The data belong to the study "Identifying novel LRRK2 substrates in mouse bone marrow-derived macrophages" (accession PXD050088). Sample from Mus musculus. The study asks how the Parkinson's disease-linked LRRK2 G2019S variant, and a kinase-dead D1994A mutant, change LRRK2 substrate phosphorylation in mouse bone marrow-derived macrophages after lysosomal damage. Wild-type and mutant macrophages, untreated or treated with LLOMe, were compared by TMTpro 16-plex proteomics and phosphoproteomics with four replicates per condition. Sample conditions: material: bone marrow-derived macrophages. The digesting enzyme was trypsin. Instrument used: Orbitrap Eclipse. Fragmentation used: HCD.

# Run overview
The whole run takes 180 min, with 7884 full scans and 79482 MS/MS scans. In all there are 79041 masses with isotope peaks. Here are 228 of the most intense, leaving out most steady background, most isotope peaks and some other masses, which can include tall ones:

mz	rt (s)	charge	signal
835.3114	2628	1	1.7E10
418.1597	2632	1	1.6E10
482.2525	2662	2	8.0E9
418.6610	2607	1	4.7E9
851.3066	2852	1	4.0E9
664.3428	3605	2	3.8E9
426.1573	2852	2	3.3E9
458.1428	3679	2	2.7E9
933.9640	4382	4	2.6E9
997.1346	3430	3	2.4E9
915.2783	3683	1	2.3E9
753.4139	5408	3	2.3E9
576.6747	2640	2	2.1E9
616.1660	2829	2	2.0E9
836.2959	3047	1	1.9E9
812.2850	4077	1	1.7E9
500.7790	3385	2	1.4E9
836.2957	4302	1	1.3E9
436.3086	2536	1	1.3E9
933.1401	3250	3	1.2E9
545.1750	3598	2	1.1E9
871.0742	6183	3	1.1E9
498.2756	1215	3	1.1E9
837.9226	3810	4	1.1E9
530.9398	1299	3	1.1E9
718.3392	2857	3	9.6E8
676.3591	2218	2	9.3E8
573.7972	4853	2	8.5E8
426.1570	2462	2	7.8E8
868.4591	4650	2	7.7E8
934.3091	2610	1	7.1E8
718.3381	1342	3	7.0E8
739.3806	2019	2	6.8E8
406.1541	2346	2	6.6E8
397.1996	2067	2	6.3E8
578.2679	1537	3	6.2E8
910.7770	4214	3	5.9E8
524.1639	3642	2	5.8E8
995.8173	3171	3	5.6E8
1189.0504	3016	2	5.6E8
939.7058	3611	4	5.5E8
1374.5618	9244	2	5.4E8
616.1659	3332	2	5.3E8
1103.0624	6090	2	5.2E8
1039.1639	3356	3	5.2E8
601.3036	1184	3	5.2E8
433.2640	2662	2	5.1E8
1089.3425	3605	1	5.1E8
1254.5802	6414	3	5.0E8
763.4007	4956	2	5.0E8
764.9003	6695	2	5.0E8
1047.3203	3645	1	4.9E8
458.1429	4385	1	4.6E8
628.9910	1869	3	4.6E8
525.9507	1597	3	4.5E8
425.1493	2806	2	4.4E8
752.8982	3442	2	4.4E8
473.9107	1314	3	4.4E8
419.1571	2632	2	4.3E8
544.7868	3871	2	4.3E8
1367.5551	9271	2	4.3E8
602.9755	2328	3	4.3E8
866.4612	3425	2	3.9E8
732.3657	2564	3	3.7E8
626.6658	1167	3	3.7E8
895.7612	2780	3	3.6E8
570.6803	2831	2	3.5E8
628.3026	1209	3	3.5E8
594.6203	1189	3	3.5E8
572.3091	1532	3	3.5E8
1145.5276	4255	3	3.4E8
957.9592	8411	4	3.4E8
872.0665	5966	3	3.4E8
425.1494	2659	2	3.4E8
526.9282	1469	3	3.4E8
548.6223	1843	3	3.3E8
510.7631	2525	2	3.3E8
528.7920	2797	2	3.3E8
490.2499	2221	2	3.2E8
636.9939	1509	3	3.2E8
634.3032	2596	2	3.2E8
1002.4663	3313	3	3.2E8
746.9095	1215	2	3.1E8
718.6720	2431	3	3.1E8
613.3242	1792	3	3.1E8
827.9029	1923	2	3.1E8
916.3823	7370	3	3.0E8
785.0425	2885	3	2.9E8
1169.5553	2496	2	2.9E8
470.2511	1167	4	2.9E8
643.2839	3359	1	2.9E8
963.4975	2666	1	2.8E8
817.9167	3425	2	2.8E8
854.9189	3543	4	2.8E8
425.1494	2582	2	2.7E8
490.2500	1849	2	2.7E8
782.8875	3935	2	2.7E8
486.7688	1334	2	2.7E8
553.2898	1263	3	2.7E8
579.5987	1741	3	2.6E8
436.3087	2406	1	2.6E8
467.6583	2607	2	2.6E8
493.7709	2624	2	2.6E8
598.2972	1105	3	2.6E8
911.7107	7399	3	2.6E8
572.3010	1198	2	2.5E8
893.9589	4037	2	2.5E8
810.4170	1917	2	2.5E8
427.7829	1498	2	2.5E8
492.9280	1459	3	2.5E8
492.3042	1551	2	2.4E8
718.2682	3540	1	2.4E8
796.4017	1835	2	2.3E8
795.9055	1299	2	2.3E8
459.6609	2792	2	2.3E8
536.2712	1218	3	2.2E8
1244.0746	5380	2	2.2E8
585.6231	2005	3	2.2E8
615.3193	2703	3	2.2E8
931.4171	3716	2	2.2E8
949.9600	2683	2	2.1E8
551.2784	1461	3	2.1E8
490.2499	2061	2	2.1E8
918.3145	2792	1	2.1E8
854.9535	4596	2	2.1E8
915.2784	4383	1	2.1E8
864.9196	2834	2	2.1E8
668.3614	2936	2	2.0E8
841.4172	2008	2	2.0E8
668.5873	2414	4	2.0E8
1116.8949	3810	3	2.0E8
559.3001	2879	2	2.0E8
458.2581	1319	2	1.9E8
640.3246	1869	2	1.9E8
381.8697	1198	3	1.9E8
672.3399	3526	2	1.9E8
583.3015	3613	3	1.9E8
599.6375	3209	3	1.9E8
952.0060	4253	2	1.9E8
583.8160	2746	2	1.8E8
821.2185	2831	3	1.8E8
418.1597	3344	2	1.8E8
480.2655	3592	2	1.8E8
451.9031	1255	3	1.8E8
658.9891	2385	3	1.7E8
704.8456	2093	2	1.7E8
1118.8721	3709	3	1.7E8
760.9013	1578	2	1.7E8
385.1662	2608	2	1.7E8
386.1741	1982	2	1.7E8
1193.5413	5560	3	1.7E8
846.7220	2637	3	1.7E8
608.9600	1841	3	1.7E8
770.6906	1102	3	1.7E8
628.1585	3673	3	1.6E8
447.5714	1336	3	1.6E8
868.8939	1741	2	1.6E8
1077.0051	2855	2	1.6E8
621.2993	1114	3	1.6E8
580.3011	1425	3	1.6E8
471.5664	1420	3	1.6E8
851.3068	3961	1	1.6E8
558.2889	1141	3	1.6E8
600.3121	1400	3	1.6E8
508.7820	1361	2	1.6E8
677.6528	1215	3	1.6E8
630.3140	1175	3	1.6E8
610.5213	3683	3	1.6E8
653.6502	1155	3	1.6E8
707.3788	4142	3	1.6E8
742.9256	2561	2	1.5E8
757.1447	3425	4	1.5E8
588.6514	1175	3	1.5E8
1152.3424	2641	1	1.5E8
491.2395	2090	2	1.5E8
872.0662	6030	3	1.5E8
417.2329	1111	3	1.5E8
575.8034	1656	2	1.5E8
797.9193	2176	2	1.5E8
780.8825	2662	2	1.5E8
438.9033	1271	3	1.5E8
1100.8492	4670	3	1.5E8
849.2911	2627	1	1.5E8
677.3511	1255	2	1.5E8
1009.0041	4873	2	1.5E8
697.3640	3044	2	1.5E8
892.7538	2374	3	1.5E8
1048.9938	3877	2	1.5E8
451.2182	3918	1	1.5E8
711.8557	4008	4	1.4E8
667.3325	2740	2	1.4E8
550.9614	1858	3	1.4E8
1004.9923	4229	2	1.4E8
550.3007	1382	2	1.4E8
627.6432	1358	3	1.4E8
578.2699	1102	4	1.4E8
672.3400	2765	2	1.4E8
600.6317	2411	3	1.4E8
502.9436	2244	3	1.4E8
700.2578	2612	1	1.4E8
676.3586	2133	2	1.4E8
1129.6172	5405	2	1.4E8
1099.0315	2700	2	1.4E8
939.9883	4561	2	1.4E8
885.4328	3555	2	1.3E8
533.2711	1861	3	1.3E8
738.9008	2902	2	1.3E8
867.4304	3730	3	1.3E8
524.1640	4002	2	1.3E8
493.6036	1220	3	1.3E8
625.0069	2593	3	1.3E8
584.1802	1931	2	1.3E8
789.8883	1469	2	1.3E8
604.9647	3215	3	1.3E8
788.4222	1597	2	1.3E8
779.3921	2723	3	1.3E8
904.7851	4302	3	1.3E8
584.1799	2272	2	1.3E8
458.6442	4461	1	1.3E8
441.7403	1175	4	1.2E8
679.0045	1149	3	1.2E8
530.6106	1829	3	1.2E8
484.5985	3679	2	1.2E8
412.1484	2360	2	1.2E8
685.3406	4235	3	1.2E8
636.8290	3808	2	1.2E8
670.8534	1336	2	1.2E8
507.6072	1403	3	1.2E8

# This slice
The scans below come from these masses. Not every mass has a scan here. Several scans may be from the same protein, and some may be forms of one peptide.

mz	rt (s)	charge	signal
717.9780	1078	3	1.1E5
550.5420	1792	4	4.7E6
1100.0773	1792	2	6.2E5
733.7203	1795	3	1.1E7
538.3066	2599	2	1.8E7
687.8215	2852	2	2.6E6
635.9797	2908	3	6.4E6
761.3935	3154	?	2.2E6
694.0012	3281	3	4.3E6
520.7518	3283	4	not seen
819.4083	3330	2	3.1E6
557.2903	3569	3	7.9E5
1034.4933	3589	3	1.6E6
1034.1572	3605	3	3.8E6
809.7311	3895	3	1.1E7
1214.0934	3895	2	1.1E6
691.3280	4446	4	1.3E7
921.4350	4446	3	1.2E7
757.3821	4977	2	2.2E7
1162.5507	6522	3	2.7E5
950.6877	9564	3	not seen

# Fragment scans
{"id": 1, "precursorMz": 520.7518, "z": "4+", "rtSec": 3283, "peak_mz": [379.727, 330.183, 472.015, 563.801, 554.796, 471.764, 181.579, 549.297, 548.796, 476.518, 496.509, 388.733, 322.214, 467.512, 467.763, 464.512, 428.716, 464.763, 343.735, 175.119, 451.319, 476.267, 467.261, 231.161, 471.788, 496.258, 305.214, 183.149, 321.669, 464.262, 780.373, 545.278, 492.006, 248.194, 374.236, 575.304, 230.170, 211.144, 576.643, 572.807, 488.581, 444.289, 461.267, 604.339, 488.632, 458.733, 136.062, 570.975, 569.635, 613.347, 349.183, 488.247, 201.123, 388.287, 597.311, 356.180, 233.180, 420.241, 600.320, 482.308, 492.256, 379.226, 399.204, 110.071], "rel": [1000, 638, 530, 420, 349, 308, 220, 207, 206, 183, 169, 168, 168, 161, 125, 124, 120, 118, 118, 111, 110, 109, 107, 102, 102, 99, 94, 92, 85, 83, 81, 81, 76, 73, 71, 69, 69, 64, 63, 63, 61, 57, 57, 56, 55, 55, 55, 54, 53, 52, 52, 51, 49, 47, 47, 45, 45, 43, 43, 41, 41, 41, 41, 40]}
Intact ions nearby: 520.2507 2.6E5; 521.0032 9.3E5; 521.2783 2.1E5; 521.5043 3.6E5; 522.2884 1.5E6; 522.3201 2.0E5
Putative IDs: {"[TMTpro]-RIS[Phospho]DPLTSS[Phospho]PGRSSR": "65%", "[TMTpro]-RIS[Phospho]DPLT[Phospho]SSPGRSSR": "20%", "[TMTpro]-RIS[Phospho]DPLTS[Phospho]SPGRSSR": "15%"}
The peaks do not settle the modification site.
Fragment assignments (first sequence): 175.119 (y1), 231.161 (b1²⁺), 305.214 (tag ion), 321.669 (y6-NH3²⁺), 322.214 (b3-H3PO4²⁺), 330.183 (y6²⁺), 349.183 (y3), 379.727 (b4-H3PO4²⁺), 428.716 (b4²⁺), 458.733 (y9-H3PO4²⁺), 496.258 (precursor-H3PO4⁴⁺), 496.509 (precursor-H3PO4⁴⁺ M+1), 545.278 (y5-NH3), 563.801 (y11-H3PO4²⁺), 575.304 (b7-H2O²⁺)

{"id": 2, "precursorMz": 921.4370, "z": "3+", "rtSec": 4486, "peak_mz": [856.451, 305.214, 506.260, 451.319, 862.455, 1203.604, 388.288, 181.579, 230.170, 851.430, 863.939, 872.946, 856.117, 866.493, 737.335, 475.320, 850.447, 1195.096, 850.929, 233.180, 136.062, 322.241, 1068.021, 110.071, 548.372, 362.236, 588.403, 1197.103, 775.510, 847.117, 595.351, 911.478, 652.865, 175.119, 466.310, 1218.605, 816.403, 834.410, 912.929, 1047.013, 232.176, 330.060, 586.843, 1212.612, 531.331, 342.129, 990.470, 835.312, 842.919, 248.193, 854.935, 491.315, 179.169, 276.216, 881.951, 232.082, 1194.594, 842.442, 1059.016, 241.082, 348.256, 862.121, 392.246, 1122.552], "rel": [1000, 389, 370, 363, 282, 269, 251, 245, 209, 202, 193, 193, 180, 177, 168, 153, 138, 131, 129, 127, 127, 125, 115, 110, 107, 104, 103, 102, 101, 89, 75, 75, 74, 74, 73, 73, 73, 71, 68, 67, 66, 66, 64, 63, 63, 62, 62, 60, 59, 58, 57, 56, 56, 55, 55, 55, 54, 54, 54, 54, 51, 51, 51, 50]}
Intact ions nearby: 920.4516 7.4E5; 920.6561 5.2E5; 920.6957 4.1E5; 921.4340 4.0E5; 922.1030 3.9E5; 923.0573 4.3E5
Putative IDs: {"[TMTpro]-GLLYDS[Phospho]S[Phospho]EEDEERPARK[TMTpro]": "95%"}
Fragment assignments: 305.214 (tag ion), 362.236 (b1), 451.319 (y1), 466.310 (y5²⁺), 475.320 (b2), 586.843 (y7-NH3²⁺), 588.403 (b3), 595.351 (y7²⁺), 652.865 (y8²⁺), 775.510 (y4), 866.493 (b5)

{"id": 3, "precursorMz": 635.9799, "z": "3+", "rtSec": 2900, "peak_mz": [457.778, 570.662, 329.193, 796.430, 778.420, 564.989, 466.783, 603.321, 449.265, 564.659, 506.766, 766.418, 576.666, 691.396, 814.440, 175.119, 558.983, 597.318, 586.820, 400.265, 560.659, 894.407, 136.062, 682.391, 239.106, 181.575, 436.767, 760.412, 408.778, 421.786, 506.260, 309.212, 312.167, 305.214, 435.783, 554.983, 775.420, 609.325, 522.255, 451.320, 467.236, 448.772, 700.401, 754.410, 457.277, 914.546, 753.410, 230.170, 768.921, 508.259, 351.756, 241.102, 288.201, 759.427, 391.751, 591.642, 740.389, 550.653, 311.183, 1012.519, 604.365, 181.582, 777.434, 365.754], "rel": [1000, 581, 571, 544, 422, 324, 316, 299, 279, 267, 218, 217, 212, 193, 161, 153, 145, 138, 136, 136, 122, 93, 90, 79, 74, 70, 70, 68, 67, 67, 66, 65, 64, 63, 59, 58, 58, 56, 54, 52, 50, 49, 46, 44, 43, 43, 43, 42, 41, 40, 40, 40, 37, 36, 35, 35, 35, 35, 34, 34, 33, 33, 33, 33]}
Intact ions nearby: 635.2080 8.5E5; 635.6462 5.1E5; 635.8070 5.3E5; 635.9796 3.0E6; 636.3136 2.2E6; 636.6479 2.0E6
Putative IDs: {"[TMTpro]-RRIS[Phospho]DPLTSS[Phospho]PGR": "90%"}
Fragment assignments: 175.119 (y1), 305.214 (tag ion), 309.212 (b2²⁺), 311.183 (y3-H2O), 312.167 (y3-NH3), 329.193 (y3), 365.754 (b3²⁺), 400.265 (b4-H3PO4²⁺), 457.778 (b5-H3PO4²⁺), 506.766 (b5²⁺), 603.321 (precursor-H3PO4³⁺), 740.389 (b10-H3PO4²⁺), 796.430 (y8-H3PO4), 894.407 (y8), 914.546 (b5-H3PO4), 1012.519 (b5)

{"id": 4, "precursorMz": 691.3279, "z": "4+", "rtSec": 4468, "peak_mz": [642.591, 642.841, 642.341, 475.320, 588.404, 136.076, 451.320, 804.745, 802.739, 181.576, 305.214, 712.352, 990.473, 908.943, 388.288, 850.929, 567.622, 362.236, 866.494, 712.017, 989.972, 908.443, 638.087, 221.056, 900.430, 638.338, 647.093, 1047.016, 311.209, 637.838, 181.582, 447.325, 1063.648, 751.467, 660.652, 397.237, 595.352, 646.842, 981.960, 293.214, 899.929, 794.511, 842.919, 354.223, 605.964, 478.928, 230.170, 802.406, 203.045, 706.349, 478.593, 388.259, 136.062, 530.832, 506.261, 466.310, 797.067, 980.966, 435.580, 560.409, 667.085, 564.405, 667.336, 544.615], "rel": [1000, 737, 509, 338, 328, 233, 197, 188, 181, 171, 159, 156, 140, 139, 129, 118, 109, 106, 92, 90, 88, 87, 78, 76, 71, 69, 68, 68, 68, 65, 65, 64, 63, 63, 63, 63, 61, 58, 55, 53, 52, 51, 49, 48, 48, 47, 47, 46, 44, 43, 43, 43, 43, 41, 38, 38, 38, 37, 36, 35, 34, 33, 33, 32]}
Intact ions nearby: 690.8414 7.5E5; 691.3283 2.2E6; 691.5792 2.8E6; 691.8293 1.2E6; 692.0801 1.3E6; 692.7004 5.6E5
The same neutral mass as scan 2, at another charge and at about the same time. Shared peaks include that scan's b1, b2, b3, b5, y1, y5²⁺ and y7²⁺.
Putative IDs: {"[TMTpro]-GLLYDS[Phospho]S[Phospho]EEDEERPARK[TMTpro]": "99%"}
Fragment assignments: 136.076 (imm. Y), 305.214 (tag ion), 311.209 (y5³⁺), 354.223 (y6³⁺), 362.236 (b1), 388.259 (y4²⁺), 397.237 (y7³⁺), 435.580 (y8³⁺), 447.325 (a2), 451.320 (y1), 466.310 (y5²⁺), 475.320 (b2), 478.593 (y9³⁺), 478.928 (y9³⁺ M+1), 530.832 (y6²⁺), 560.409 (a3), 588.404 (b3), 595.352 (y7²⁺), 751.467 (b4), 866.494 (b5)

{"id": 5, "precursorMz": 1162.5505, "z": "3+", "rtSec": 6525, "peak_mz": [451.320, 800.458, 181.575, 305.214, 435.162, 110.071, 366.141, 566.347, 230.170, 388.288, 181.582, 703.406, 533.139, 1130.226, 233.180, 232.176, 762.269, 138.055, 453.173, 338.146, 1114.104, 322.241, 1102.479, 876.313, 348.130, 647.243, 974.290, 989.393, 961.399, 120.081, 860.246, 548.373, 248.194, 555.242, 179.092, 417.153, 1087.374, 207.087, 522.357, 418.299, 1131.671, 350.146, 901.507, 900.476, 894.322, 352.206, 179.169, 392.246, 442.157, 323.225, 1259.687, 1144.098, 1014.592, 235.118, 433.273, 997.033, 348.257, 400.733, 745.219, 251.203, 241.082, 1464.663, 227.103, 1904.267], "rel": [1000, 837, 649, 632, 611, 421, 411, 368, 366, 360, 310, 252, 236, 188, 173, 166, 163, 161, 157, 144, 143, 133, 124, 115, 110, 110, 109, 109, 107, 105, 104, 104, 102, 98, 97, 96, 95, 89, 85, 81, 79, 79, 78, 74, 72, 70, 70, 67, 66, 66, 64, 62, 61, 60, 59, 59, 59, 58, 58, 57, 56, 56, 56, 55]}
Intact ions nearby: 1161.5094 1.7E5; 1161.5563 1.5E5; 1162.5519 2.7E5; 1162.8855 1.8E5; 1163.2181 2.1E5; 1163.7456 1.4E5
Putative IDs: {"[Acetyl]-GEHS[Phospho]PDDNIIFFK[TMTpro]GEEDDLTPHDK[TMTpro]": "99%"}
Fragment assignments: 110.071 (imm. H), 120.081 (imm. F), 235.118 (PH internal), 305.214 (tag ion), 338.146 (a3), 348.130 (b3-H2O), 350.146 (PHD internal), 352.206 (y3²⁺), 366.141 (b3), 400.733 (y4²⁺), 435.162 (b4-H3PO4), 442.157 (PDDN internal), 451.320 (y1), 533.139 (b4), 555.242 (PDDNI internal), 566.347 (y2), 647.243 (b6-H3PO4), 703.406 (y3), 745.219 (b6), 762.269 (b7-H3PO4), 800.458 (y4), 860.246 (b7), 876.313 (b8-H3PO4), 901.507 (y5), 974.290 (b8), 989.393 (b9-H3PO4), 1014.592 (y6), 1087.374 (b9), 1102.479 (b10-H3PO4)

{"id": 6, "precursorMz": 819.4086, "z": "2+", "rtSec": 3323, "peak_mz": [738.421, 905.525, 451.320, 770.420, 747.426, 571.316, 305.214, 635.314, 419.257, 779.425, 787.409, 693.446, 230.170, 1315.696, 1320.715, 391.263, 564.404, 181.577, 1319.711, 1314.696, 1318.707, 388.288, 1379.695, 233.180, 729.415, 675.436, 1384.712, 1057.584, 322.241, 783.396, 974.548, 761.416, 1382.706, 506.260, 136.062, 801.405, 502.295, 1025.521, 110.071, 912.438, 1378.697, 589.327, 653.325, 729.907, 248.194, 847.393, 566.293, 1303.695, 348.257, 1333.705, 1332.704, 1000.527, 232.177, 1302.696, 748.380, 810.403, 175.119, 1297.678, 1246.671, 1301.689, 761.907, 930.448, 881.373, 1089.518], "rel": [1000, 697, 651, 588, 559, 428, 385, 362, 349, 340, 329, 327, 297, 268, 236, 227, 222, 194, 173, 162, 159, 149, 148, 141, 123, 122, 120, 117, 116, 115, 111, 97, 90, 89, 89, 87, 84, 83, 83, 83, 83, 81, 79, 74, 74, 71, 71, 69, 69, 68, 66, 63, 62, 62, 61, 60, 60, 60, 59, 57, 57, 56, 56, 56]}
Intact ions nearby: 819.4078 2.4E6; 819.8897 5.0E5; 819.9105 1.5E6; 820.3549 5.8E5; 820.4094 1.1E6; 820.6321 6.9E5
Putative IDs: {"[TMTpro]-NM[Oxidation]S[Phospho]PDEIK[TMTpro]": "99%"}
Fragment assignments: 305.214 (tag ion), 391.263 (a1), 419.257 (b1), 451.320 (y1), 502.295 (b2-CH4SO), 564.404 (y2), 566.293 (b2), 635.314 (b3-H3PO4), 675.436 (y3-H2O), 693.446 (y3), 770.420 (precursor-H3PO4²⁺), 787.409 (precursor-CH4SO²⁺), 810.403 (precursor-H2O²⁺), 847.393 (b5-H3PO4), 881.373 (b5-CH4SO), 905.525 (y5), 974.548 (y6-H3PO4), 1089.518 (b7-H3PO4)

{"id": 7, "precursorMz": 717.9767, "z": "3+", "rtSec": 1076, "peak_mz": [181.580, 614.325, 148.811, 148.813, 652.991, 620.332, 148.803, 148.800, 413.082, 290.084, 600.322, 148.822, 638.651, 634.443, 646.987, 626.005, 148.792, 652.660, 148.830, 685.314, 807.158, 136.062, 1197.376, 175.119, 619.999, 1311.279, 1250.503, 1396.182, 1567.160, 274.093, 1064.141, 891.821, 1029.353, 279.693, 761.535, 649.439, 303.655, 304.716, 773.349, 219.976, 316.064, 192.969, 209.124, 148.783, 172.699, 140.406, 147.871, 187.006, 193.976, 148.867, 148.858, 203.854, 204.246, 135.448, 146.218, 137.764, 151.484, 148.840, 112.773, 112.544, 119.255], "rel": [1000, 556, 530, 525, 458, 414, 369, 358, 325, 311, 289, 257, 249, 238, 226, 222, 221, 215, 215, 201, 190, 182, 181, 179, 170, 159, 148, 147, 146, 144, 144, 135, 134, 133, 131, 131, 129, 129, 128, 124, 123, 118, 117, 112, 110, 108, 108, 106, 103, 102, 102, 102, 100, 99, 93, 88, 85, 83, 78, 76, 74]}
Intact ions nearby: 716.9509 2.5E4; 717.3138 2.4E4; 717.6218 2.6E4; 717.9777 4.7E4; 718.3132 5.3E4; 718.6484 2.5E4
Putative IDs: none found

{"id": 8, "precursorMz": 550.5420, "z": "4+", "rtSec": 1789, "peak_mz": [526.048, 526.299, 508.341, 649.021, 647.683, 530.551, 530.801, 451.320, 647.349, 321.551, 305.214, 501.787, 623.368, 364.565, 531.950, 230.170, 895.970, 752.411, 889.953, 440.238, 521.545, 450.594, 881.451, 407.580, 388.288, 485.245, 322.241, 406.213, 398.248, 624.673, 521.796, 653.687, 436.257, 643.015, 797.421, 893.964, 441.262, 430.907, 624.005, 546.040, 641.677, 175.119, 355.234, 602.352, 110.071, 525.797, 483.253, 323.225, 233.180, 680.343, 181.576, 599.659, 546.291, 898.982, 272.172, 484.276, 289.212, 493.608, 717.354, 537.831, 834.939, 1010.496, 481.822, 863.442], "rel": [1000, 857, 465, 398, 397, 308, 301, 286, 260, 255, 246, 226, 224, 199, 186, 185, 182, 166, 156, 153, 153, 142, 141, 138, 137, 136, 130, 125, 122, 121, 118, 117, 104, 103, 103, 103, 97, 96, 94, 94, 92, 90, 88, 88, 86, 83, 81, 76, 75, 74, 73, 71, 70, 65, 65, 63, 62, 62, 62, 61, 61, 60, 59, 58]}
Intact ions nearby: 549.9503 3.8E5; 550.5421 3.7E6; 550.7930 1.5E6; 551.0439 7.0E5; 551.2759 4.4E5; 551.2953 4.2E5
Putative IDs: {"[TMTpro]-RK[TMTpro]S[Phospho]EEEEDGK[TMTpro]": "99%"}
Fragment assignments: 305.214 (tag ion), 440.238 (b5³⁺), 451.320 (y1), 481.822 (b3-H3PO4²⁺), 483.253 (b6³⁺), 508.341 (y2), 526.048 (precursor-H3PO4⁴⁺), 526.299 (precursor-H3PO4⁴⁺ M+1), 546.040 (precursor-H2O⁴⁺), 546.291 (precursor-NH3⁴⁺), 623.368 (y3), 752.411 (y4), 797.421 (b8-H3PO4²⁺), 863.442 (y5-H2O), 881.451 (y5), 1010.496 (y6)

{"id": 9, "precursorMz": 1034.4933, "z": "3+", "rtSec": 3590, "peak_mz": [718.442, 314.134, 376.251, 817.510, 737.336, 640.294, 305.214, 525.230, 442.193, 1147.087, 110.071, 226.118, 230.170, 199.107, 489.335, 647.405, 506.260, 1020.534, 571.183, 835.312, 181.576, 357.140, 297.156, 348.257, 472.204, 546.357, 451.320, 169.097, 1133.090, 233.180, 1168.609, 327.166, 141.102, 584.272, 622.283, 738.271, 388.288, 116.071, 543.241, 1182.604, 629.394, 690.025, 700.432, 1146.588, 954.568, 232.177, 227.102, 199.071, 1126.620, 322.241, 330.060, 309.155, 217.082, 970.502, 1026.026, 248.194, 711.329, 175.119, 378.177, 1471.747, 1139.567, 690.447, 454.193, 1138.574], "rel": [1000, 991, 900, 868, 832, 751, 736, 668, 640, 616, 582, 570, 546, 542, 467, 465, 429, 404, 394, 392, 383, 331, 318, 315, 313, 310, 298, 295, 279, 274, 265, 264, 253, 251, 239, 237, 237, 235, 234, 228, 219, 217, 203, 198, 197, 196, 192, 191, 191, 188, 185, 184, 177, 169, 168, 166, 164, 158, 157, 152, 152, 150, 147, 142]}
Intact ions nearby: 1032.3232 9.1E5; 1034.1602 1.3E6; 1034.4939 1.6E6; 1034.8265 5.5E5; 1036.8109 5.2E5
Putative IDs: {"[TMTpro]-ALGTAVHGDTAGDRPGASQPQAPAGTDT[Phospho]P selected as M+1": "98%"}
Fragment assignments: 110.071 (imm. H), 116.071 (y1), 141.102 (AP-CO internal), 169.097 (AP internal), 199.071 (DT-H2O internal), 199.107 (y2-H3PO4), 217.082 (DT internal), 226.118 (QP internal), 297.156 (PQA internal), 305.214 (tag ion), 314.134 (y3-H3PO4), 327.166 (PAGT internal), 348.257 (a1), 376.251 (b1), 442.193 (PAGTD internal), 472.204 (y5-H3PO4), 489.335 (b2), 543.241 (y6-H3PO4), 546.357 (b3), 629.394 (b4-H2O), 640.294 (y7-H3PO4), 647.405 (b4), 690.447 (a5), 700.432 (b5-H2O), 711.329 (y8-H3PO4), 718.442 (b5), 738.271 (y7), 817.510 (b6), 954.568 (b7), 1126.620 (b9), 1146.588 (b21²⁺), 1147.087 (b21²⁺ M+1)

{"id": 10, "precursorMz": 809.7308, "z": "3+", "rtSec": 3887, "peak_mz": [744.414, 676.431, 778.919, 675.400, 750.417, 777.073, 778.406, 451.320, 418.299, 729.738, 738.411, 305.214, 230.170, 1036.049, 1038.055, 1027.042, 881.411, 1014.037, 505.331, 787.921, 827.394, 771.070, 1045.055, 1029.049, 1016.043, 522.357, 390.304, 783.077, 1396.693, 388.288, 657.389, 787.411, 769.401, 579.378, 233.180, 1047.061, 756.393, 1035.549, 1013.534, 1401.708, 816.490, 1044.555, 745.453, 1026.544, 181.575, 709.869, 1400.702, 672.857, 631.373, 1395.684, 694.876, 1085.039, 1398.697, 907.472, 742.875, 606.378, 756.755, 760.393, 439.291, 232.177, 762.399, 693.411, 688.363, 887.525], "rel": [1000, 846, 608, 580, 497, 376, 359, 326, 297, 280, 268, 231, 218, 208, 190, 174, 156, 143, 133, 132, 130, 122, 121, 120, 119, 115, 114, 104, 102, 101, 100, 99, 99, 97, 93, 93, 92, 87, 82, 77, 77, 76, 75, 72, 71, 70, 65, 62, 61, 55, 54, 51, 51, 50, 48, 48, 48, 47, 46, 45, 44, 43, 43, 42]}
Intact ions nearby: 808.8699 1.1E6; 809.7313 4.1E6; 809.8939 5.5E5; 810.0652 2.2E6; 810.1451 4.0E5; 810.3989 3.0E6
Putative IDs: {"[TMTpro]-LSTS[Phospho]PATRDEAAS[Phospho]PGAK[TMTpro]": "98%"}
Fragment assignments: 305.214 (tag ion), 390.304 (a1), 418.299 (b1), 451.320 (y1), 505.331 (b2), 522.357 (y2), 579.378 (y3), 606.378 (b3), 672.857 (b10-H3PO4²⁺), 675.400 (b4-H3PO4), 676.431 (y4), 694.876 (y11-H3PO4²⁺), 745.453 (y5-H3PO4), 777.073 (precursor-H3PO4³⁺), 778.919 (y13-H3PO4²⁺), 816.490 (y6-H3PO4), 827.394 (b13-H3PO4²⁺), 887.525 (y7-H3PO4)

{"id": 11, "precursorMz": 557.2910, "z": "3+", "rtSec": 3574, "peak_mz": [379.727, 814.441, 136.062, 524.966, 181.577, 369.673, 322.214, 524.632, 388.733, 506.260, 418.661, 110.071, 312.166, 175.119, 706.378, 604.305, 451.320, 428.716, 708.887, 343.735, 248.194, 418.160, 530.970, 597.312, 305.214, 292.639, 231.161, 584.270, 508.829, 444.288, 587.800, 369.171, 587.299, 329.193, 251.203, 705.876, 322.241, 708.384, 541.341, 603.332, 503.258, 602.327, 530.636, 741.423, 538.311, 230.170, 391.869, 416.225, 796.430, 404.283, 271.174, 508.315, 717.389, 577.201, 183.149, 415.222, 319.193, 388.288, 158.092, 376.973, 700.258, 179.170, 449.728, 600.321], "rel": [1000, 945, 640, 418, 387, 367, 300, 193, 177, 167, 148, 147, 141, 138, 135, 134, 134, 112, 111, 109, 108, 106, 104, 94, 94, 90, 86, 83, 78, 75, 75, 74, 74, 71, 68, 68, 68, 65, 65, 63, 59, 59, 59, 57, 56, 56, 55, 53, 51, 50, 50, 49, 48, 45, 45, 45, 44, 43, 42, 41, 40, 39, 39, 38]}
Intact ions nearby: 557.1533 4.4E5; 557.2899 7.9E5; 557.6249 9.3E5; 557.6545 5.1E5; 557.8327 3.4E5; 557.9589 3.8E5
Putative IDs: {"[TMTpro]-RIS[Phospho]DPLTSSPGR": "99%"}
Fragment assignments: 158.092 (y1-NH3), 175.119 (y1), 231.161 (b1²⁺), 305.214 (tag ion), 312.166 (y3-NH3), 322.214 (b3-H3PO4²⁺), 329.193 (y3), 379.727 (b4-H3PO4²⁺), 416.225 (y4), 428.716 (b4²⁺), 503.258 (y5), 524.632 (precursor-H3PO4³⁺), 604.305 (y6), 717.389 (y7), 796.430 (y8-H2O), 814.441 (y8)

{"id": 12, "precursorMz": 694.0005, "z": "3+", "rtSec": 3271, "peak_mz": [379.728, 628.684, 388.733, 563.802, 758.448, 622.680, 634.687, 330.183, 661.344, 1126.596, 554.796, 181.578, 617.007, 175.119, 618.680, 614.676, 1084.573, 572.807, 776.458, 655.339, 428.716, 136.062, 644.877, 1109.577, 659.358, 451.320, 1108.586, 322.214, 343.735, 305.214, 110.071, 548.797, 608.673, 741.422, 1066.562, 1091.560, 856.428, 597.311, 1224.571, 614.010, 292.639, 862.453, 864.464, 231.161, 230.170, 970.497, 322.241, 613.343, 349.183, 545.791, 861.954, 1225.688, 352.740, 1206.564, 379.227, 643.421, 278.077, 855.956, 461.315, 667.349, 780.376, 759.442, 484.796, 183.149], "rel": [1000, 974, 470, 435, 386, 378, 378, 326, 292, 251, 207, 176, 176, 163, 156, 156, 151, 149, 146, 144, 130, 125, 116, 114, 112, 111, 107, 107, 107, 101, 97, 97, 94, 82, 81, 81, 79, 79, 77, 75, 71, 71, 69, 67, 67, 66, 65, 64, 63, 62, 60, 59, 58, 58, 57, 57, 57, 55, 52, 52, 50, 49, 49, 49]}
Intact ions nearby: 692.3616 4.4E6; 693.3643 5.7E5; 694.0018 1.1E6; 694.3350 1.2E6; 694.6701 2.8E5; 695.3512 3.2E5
Relative to scan 11, the neutral mass is about 410.13 Da heavier. The peaks in common include scan 11's b1²⁺, b4²⁺ and y1. Moved by the same mass: scan 11's y8 to 1224.571 (y11 here).
Putative IDs: {"[TMTpro]-RIS[Phospho]DPLTSS[Phospho]PGRSSR": "75%", "[TMTpro]-RIS[Phospho]DPLTS[Phospho]SPGRSSR": "15%", "[TMTpro]-RIS[Phospho]DPLT[Phospho]SSPGRSSR": "5%"}
The peaks do not settle the modification site.
Fragment assignments (first sequence): 175.119 (y1), 231.161 (b1²⁺), 305.214 (tag ion), 322.214 (b3-H3PO4²⁺), 330.183 (y6²⁺), 349.183 (y3), 379.728 (b4-H3PO4²⁺), 428.716 (b4²⁺), 461.315 (b1), 484.796 (b6-H3PO4²⁺), 563.802 (y11-H3PO4²⁺), 643.421 (b3-H3PO4), 659.358 (y6), 661.344 (precursor-H3PO4³⁺), 758.448 (b4-H3PO4), 856.428 (b4), 1066.562 (b6), 1126.596 (y11-H3PO4), 1206.564 (y11-H2O), 1224.571 (y11)

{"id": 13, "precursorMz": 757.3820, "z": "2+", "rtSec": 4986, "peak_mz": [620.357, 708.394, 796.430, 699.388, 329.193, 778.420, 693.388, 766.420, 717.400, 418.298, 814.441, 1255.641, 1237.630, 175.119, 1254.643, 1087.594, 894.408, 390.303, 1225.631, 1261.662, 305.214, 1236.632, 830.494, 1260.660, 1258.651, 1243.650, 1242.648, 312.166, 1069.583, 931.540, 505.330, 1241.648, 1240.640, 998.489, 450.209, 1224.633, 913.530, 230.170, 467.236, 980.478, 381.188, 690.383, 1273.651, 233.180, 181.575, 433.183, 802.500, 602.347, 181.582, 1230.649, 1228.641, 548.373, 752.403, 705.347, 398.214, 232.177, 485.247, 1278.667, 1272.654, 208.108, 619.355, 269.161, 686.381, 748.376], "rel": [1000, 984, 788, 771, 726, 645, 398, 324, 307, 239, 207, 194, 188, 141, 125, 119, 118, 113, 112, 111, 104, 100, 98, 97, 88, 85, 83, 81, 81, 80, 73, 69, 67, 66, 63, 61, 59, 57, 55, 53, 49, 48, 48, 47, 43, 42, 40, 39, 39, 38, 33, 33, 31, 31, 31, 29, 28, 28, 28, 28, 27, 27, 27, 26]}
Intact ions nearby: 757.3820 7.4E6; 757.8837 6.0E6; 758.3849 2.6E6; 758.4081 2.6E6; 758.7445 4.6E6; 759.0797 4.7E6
Against scan 3, the neutral mass is about 392.17 Da lighter. The peaks in common include scan 3's y1, y3 and y8. Shifted by that mass: that scan's b5 to 620.357 (b3 here).
Putative IDs: {"[TMTpro]-ISDPLTSS[Phospho]PGR": "95%"}
Fragment assignments: 175.119 (y1), 305.214 (tag ion), 312.166 (y3-NH3), 329.193 (y3), 390.303 (a1), 398.214 (y4-H3PO4), 418.298 (b1), 485.247 (y5-H3PO4), 505.330 (b2), 602.347 (b3-H2O), 620.357 (b3), 708.394 (precursor-H3PO4²⁺), 748.376 (precursor-H2O²⁺), 796.430 (y8-H3PO4), 802.500 (a5), 830.494 (b5), 894.408 (y8), 913.530 (b6-H2O), 931.540 (b6), 998.489 (y10-H3PO4), 1087.594 (b8-H3PO4)

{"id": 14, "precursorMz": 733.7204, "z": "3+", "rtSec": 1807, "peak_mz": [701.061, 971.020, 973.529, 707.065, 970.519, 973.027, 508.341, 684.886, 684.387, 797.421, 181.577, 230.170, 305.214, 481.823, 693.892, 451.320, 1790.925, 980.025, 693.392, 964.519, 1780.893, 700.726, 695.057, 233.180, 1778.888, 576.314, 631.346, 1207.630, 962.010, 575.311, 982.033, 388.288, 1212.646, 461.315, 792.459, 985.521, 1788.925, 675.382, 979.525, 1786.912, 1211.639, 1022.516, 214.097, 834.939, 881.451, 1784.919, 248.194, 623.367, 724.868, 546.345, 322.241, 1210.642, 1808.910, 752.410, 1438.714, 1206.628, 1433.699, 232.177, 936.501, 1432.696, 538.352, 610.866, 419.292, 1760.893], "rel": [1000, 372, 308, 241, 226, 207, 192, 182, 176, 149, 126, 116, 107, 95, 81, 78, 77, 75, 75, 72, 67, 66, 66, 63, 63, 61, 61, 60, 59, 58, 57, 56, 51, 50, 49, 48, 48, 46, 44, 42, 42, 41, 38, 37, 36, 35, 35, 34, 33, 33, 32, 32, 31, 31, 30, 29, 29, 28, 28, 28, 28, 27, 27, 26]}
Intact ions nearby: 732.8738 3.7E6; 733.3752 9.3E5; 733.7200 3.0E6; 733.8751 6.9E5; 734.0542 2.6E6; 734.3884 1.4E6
Same neutral mass as scan 8, at another charge and at about the same time. The peaks in common include that scan's y1, y2, y3, y4 and y5.
Putative IDs: {"[TMTpro]-RK[TMTpro]S[Phospho]EEEEDGK[TMTpro]": "99%"}
Fragment assignments: 305.214 (tag ion), 451.320 (y1), 461.315 (b1), 481.823 (b3-H3PO4²⁺), 508.341 (y2), 546.345 (b4-H3PO4²⁺), 610.866 (b5-H3PO4²⁺), 623.367 (y3), 675.382 (b6-H3PO4²⁺), 701.061 (precursor-H3PO4³⁺), 752.410 (y4), 797.421 (b8-H3PO4²⁺), 881.451 (y5)

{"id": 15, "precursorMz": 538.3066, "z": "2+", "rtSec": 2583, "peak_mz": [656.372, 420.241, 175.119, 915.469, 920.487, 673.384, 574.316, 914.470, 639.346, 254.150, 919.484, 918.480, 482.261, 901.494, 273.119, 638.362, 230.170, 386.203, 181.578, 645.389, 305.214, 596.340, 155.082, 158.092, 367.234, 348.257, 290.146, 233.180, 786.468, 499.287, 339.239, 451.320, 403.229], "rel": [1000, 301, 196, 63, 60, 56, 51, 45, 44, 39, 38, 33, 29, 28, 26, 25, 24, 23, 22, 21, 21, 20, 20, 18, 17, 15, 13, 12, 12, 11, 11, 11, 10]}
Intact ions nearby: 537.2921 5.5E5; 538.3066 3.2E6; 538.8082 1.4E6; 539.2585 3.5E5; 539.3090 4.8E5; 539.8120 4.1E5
Putative IDs: {"[TMTpro]-DPGVLDR": "95%"}
Fragment assignments: 155.082 (PG internal), 158.092 (y1-NH3), 175.119 (y1), 254.150 (PGV internal), 273.119 (y2-NH3), 290.146 (y2), 305.214 (tag ion), 367.234 (PGVL internal), 386.203 (y3-NH3), 403.229 (y3), 420.241 (b1), 482.261 (PGVLD internal), 499.287 (b2-H2O), 574.316 (b3), 638.362 (y6-H2O), 639.346 (y6-NH3), 645.389 (a4), 656.372 (y6), 673.384 (b4), 786.468 (b5), 901.494 (b6)

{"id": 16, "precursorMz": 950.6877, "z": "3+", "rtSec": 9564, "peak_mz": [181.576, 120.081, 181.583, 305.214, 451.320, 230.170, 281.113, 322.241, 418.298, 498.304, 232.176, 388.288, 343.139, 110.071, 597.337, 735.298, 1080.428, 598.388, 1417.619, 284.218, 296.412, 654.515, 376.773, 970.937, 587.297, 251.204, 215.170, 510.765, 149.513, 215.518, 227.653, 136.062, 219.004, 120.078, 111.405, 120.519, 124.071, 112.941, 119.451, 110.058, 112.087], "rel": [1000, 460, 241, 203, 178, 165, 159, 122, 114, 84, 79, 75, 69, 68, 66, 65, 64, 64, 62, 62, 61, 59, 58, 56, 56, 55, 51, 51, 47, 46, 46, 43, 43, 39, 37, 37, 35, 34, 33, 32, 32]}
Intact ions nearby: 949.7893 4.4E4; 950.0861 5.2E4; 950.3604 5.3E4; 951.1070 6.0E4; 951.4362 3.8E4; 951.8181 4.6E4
Putative IDs: unidentified

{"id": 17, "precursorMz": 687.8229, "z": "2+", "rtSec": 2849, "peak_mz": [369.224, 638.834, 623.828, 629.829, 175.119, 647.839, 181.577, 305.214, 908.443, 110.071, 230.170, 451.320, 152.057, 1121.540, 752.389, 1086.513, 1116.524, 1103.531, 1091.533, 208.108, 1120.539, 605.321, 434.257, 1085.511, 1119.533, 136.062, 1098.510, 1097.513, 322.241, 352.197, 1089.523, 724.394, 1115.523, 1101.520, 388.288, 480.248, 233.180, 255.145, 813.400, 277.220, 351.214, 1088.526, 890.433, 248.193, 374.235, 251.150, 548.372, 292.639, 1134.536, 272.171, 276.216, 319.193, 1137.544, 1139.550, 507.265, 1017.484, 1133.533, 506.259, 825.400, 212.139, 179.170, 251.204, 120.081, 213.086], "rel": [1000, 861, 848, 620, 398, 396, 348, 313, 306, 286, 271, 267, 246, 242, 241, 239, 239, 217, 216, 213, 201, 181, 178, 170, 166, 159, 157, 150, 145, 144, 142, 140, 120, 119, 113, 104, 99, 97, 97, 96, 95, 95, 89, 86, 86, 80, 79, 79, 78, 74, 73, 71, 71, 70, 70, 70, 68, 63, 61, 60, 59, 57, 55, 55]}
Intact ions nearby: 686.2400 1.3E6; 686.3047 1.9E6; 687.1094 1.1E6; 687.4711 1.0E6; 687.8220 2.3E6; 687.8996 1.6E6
Putative IDs: {"[TMTpro]-ENGFSS[Phospho]PPR": "90%", "[TMTpro]-ENGFS[Phospho]SPPR": "5%"}
The peaks do not settle the modification site.
Fragment assignments (first sequence): 120.081 (imm. F), 175.119 (y1), 255.145 (y2-NH3), 272.171 (y2), 305.214 (tag ion), 351.214 (y3-H2O), 352.197 (y3-NH3), 369.224 (y3), 434.257 (b1), 605.321 (b3), 638.834 (precursor-H3PO4²⁺), 724.394 (a4), 752.389 (b4), 908.443 (b6-H3PO4)

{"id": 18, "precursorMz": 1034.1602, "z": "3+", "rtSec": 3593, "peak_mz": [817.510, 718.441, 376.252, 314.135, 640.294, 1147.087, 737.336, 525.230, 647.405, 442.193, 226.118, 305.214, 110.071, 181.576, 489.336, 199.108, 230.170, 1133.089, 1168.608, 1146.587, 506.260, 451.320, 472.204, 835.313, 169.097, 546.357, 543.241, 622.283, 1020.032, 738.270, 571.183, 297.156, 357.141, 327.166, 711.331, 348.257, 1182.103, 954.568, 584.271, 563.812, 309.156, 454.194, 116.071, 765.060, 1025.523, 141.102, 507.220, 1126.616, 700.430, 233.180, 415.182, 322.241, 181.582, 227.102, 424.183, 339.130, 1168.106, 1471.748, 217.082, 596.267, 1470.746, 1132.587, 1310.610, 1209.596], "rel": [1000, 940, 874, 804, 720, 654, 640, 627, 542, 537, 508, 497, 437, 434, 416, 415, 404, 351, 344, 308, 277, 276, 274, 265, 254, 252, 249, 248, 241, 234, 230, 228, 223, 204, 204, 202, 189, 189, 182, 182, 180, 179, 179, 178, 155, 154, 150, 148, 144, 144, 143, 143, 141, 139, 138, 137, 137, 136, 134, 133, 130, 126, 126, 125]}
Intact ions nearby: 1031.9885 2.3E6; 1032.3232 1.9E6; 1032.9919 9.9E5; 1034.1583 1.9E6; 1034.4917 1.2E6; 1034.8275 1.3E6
Putative IDs: {"[TMTpro]-ALGTAVHGDTAGDRPGASQPQAPAGTDT[Phospho]P": "98%"}
Fragment assignments: 110.071 (imm. H), 116.071 (y1), 141.102 (AP-CO internal), 169.097 (AP internal), 199.108 (y2-H3PO4), 217.082 (DT internal), 226.118 (QP internal), 297.156 (PQA internal), 305.214 (tag ion), 314.135 (y3-H3PO4), 327.166 (PAGT internal), 348.257 (a1), 376.252 (b1), 415.182 (y4-H3PO4), 442.193 (PAGTD internal), 472.204 (y5-H3PO4), 489.336 (b2), 543.241 (y6-H3PO4), 546.357 (b3), 563.812 (b9²⁺), 640.294 (y7-H3PO4), 647.405 (b4), 700.430 (b5-H2O), 711.331 (y8-H3PO4), 718.441 (b5), 738.270 (y7), 817.510 (b6), 954.568 (b7), 1025.523 (b19-NH3²⁺), 1126.616 (b9), 1146.587 (b21²⁺), 1147.087 (b21²⁺ M+1), 1182.103 (b22²⁺), 1470.746 (b13), 1471.748 (b13 M+1)

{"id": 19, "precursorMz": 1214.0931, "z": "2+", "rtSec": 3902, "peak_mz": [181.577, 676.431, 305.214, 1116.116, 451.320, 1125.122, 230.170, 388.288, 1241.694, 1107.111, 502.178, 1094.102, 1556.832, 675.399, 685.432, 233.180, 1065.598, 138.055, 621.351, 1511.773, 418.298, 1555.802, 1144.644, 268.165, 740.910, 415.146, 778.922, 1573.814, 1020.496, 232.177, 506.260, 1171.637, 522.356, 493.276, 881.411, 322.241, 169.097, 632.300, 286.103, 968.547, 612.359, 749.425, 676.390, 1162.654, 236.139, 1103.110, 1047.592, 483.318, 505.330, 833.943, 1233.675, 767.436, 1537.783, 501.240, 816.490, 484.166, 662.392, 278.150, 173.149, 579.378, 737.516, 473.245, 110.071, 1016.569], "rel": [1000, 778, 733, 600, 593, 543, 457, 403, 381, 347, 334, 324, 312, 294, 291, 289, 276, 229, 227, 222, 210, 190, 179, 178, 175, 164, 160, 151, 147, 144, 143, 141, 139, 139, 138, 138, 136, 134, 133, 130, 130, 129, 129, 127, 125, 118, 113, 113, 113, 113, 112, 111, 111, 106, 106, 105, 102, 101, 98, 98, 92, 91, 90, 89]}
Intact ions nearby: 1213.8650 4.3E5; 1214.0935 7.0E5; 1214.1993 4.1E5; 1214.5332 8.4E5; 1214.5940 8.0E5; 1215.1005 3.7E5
The same neutral mass as scan 10, at another charge and at about the same time. Shared peaks include scan 10's b1, b2, y1, y2, y3 and y4.
Putative IDs: {"[TMTpro]-LSTS[Phospho]PATRDEAAS[Phospho]PGAK[TMTpro]": "90%", "[TMTpro]-LST[Phospho]SPATRDEAAS[Phospho]PGAK[TMTpro]": "5%"}
The peaks do not settle the modification site.
Fragment assignments (first sequence): 305.214 (tag ion), 418.298 (b1), 451.320 (y1), 505.330 (b2), 522.356 (y2), 579.378 (y3), 675.399 (b4-H3PO4), 676.431 (y4), 778.922 (y13-H3PO4²⁺), 816.490 (y6-H3PO4), 1016.569 (y8-H3PO4), 1556.832 (y13-H3PO4)

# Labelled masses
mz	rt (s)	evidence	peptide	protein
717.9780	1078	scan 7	unknown	-
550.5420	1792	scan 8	[TMTpro]-RK[TMTpro]S[Phospho]EEEEDGK[TMTpro]	Top1
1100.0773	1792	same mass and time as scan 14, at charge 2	[TMTpro]-RK[TMTpro]S[Phospho]EEEEDGK[TMTpro]	Top1
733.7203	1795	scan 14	[TMTpro]-RK[TMTpro]S[Phospho]EEEEDGK[TMTpro]	Top1
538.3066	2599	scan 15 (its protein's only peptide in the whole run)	[TMTpro]-DPGVLDR	S100a11 (rests on one peptide)
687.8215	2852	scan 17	[TMTpro]-ENGFSS[Phospho]PPR (site uncertain)	Top1
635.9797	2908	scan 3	[TMTpro]-RRIS[Phospho]DPLTSS[Phospho]PGR	Mcm2
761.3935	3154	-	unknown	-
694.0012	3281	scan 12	[TMTpro]-RIS[Phospho]DPLTSS[Phospho]PGRSSR (site uncertain)	Mcm2
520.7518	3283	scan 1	[TMTpro]-RIS[Phospho]DPLTSS[Phospho]PGRSSR (site uncertain)	Mcm2
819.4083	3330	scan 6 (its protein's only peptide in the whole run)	[TMTpro]-NM[Oxidation]S[Phospho]PDEIK[TMTpro]	Sap30bp (rests on one peptide)
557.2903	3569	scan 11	[TMTpro]-RIS[Phospho]DPLTSSPGR	Mcm2
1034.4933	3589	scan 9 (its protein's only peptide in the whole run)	[TMTpro]-ALGTAVHGDTAGDRPGASQPQAPAGTDT[Phospho]P selected as M+1	Fgd3 (rests on one peptide)
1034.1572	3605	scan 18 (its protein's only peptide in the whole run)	[TMTpro]-ALGTAVHGDTAGDRPGASQPQAPAGTDT[Phospho]P	Fgd3 (rests on one peptide)
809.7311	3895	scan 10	[TMTpro]-LSTS[Phospho]PATRDEAAS[Phospho]PGAK[TMTpro]	Tcf20
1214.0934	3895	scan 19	[TMTpro]-LSTS[Phospho]PATRDEAAS[Phospho]PGAK[TMTpro] (site uncertain)	Tcf20
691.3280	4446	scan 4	[TMTpro]-GLLYDS[Phospho]S[Phospho]EEDEERPARK[TMTpro]	Mcm2
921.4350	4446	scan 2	[TMTpro]-GLLYDS[Phospho]S[Phospho]EEDEERPARK[TMTpro]	Mcm2
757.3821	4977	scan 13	[TMTpro]-ISDPLTSS[Phospho]PGR	Mcm2
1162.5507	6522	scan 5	[Acetyl]-GEHS[Phospho]PDDNIIFFK[TMTpro]GEEDDLTPHDK[TMTpro]	Mtf1
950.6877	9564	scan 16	unknown	-

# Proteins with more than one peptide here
- Scans 1, 2, 3, 4, 11, 12 and 13: 5 peptides of DNA replication licensing factor MCM2 (Mcm2, P97310). These scans cover residues 18-33 and 134-150 of its 904 residues.
- Scans 8, 14 and 17: 2 peptides of DNA topoisomerase 1 (Top1, Q04750). These scans cover residues 109-117 and 165-174 of its 767 residues.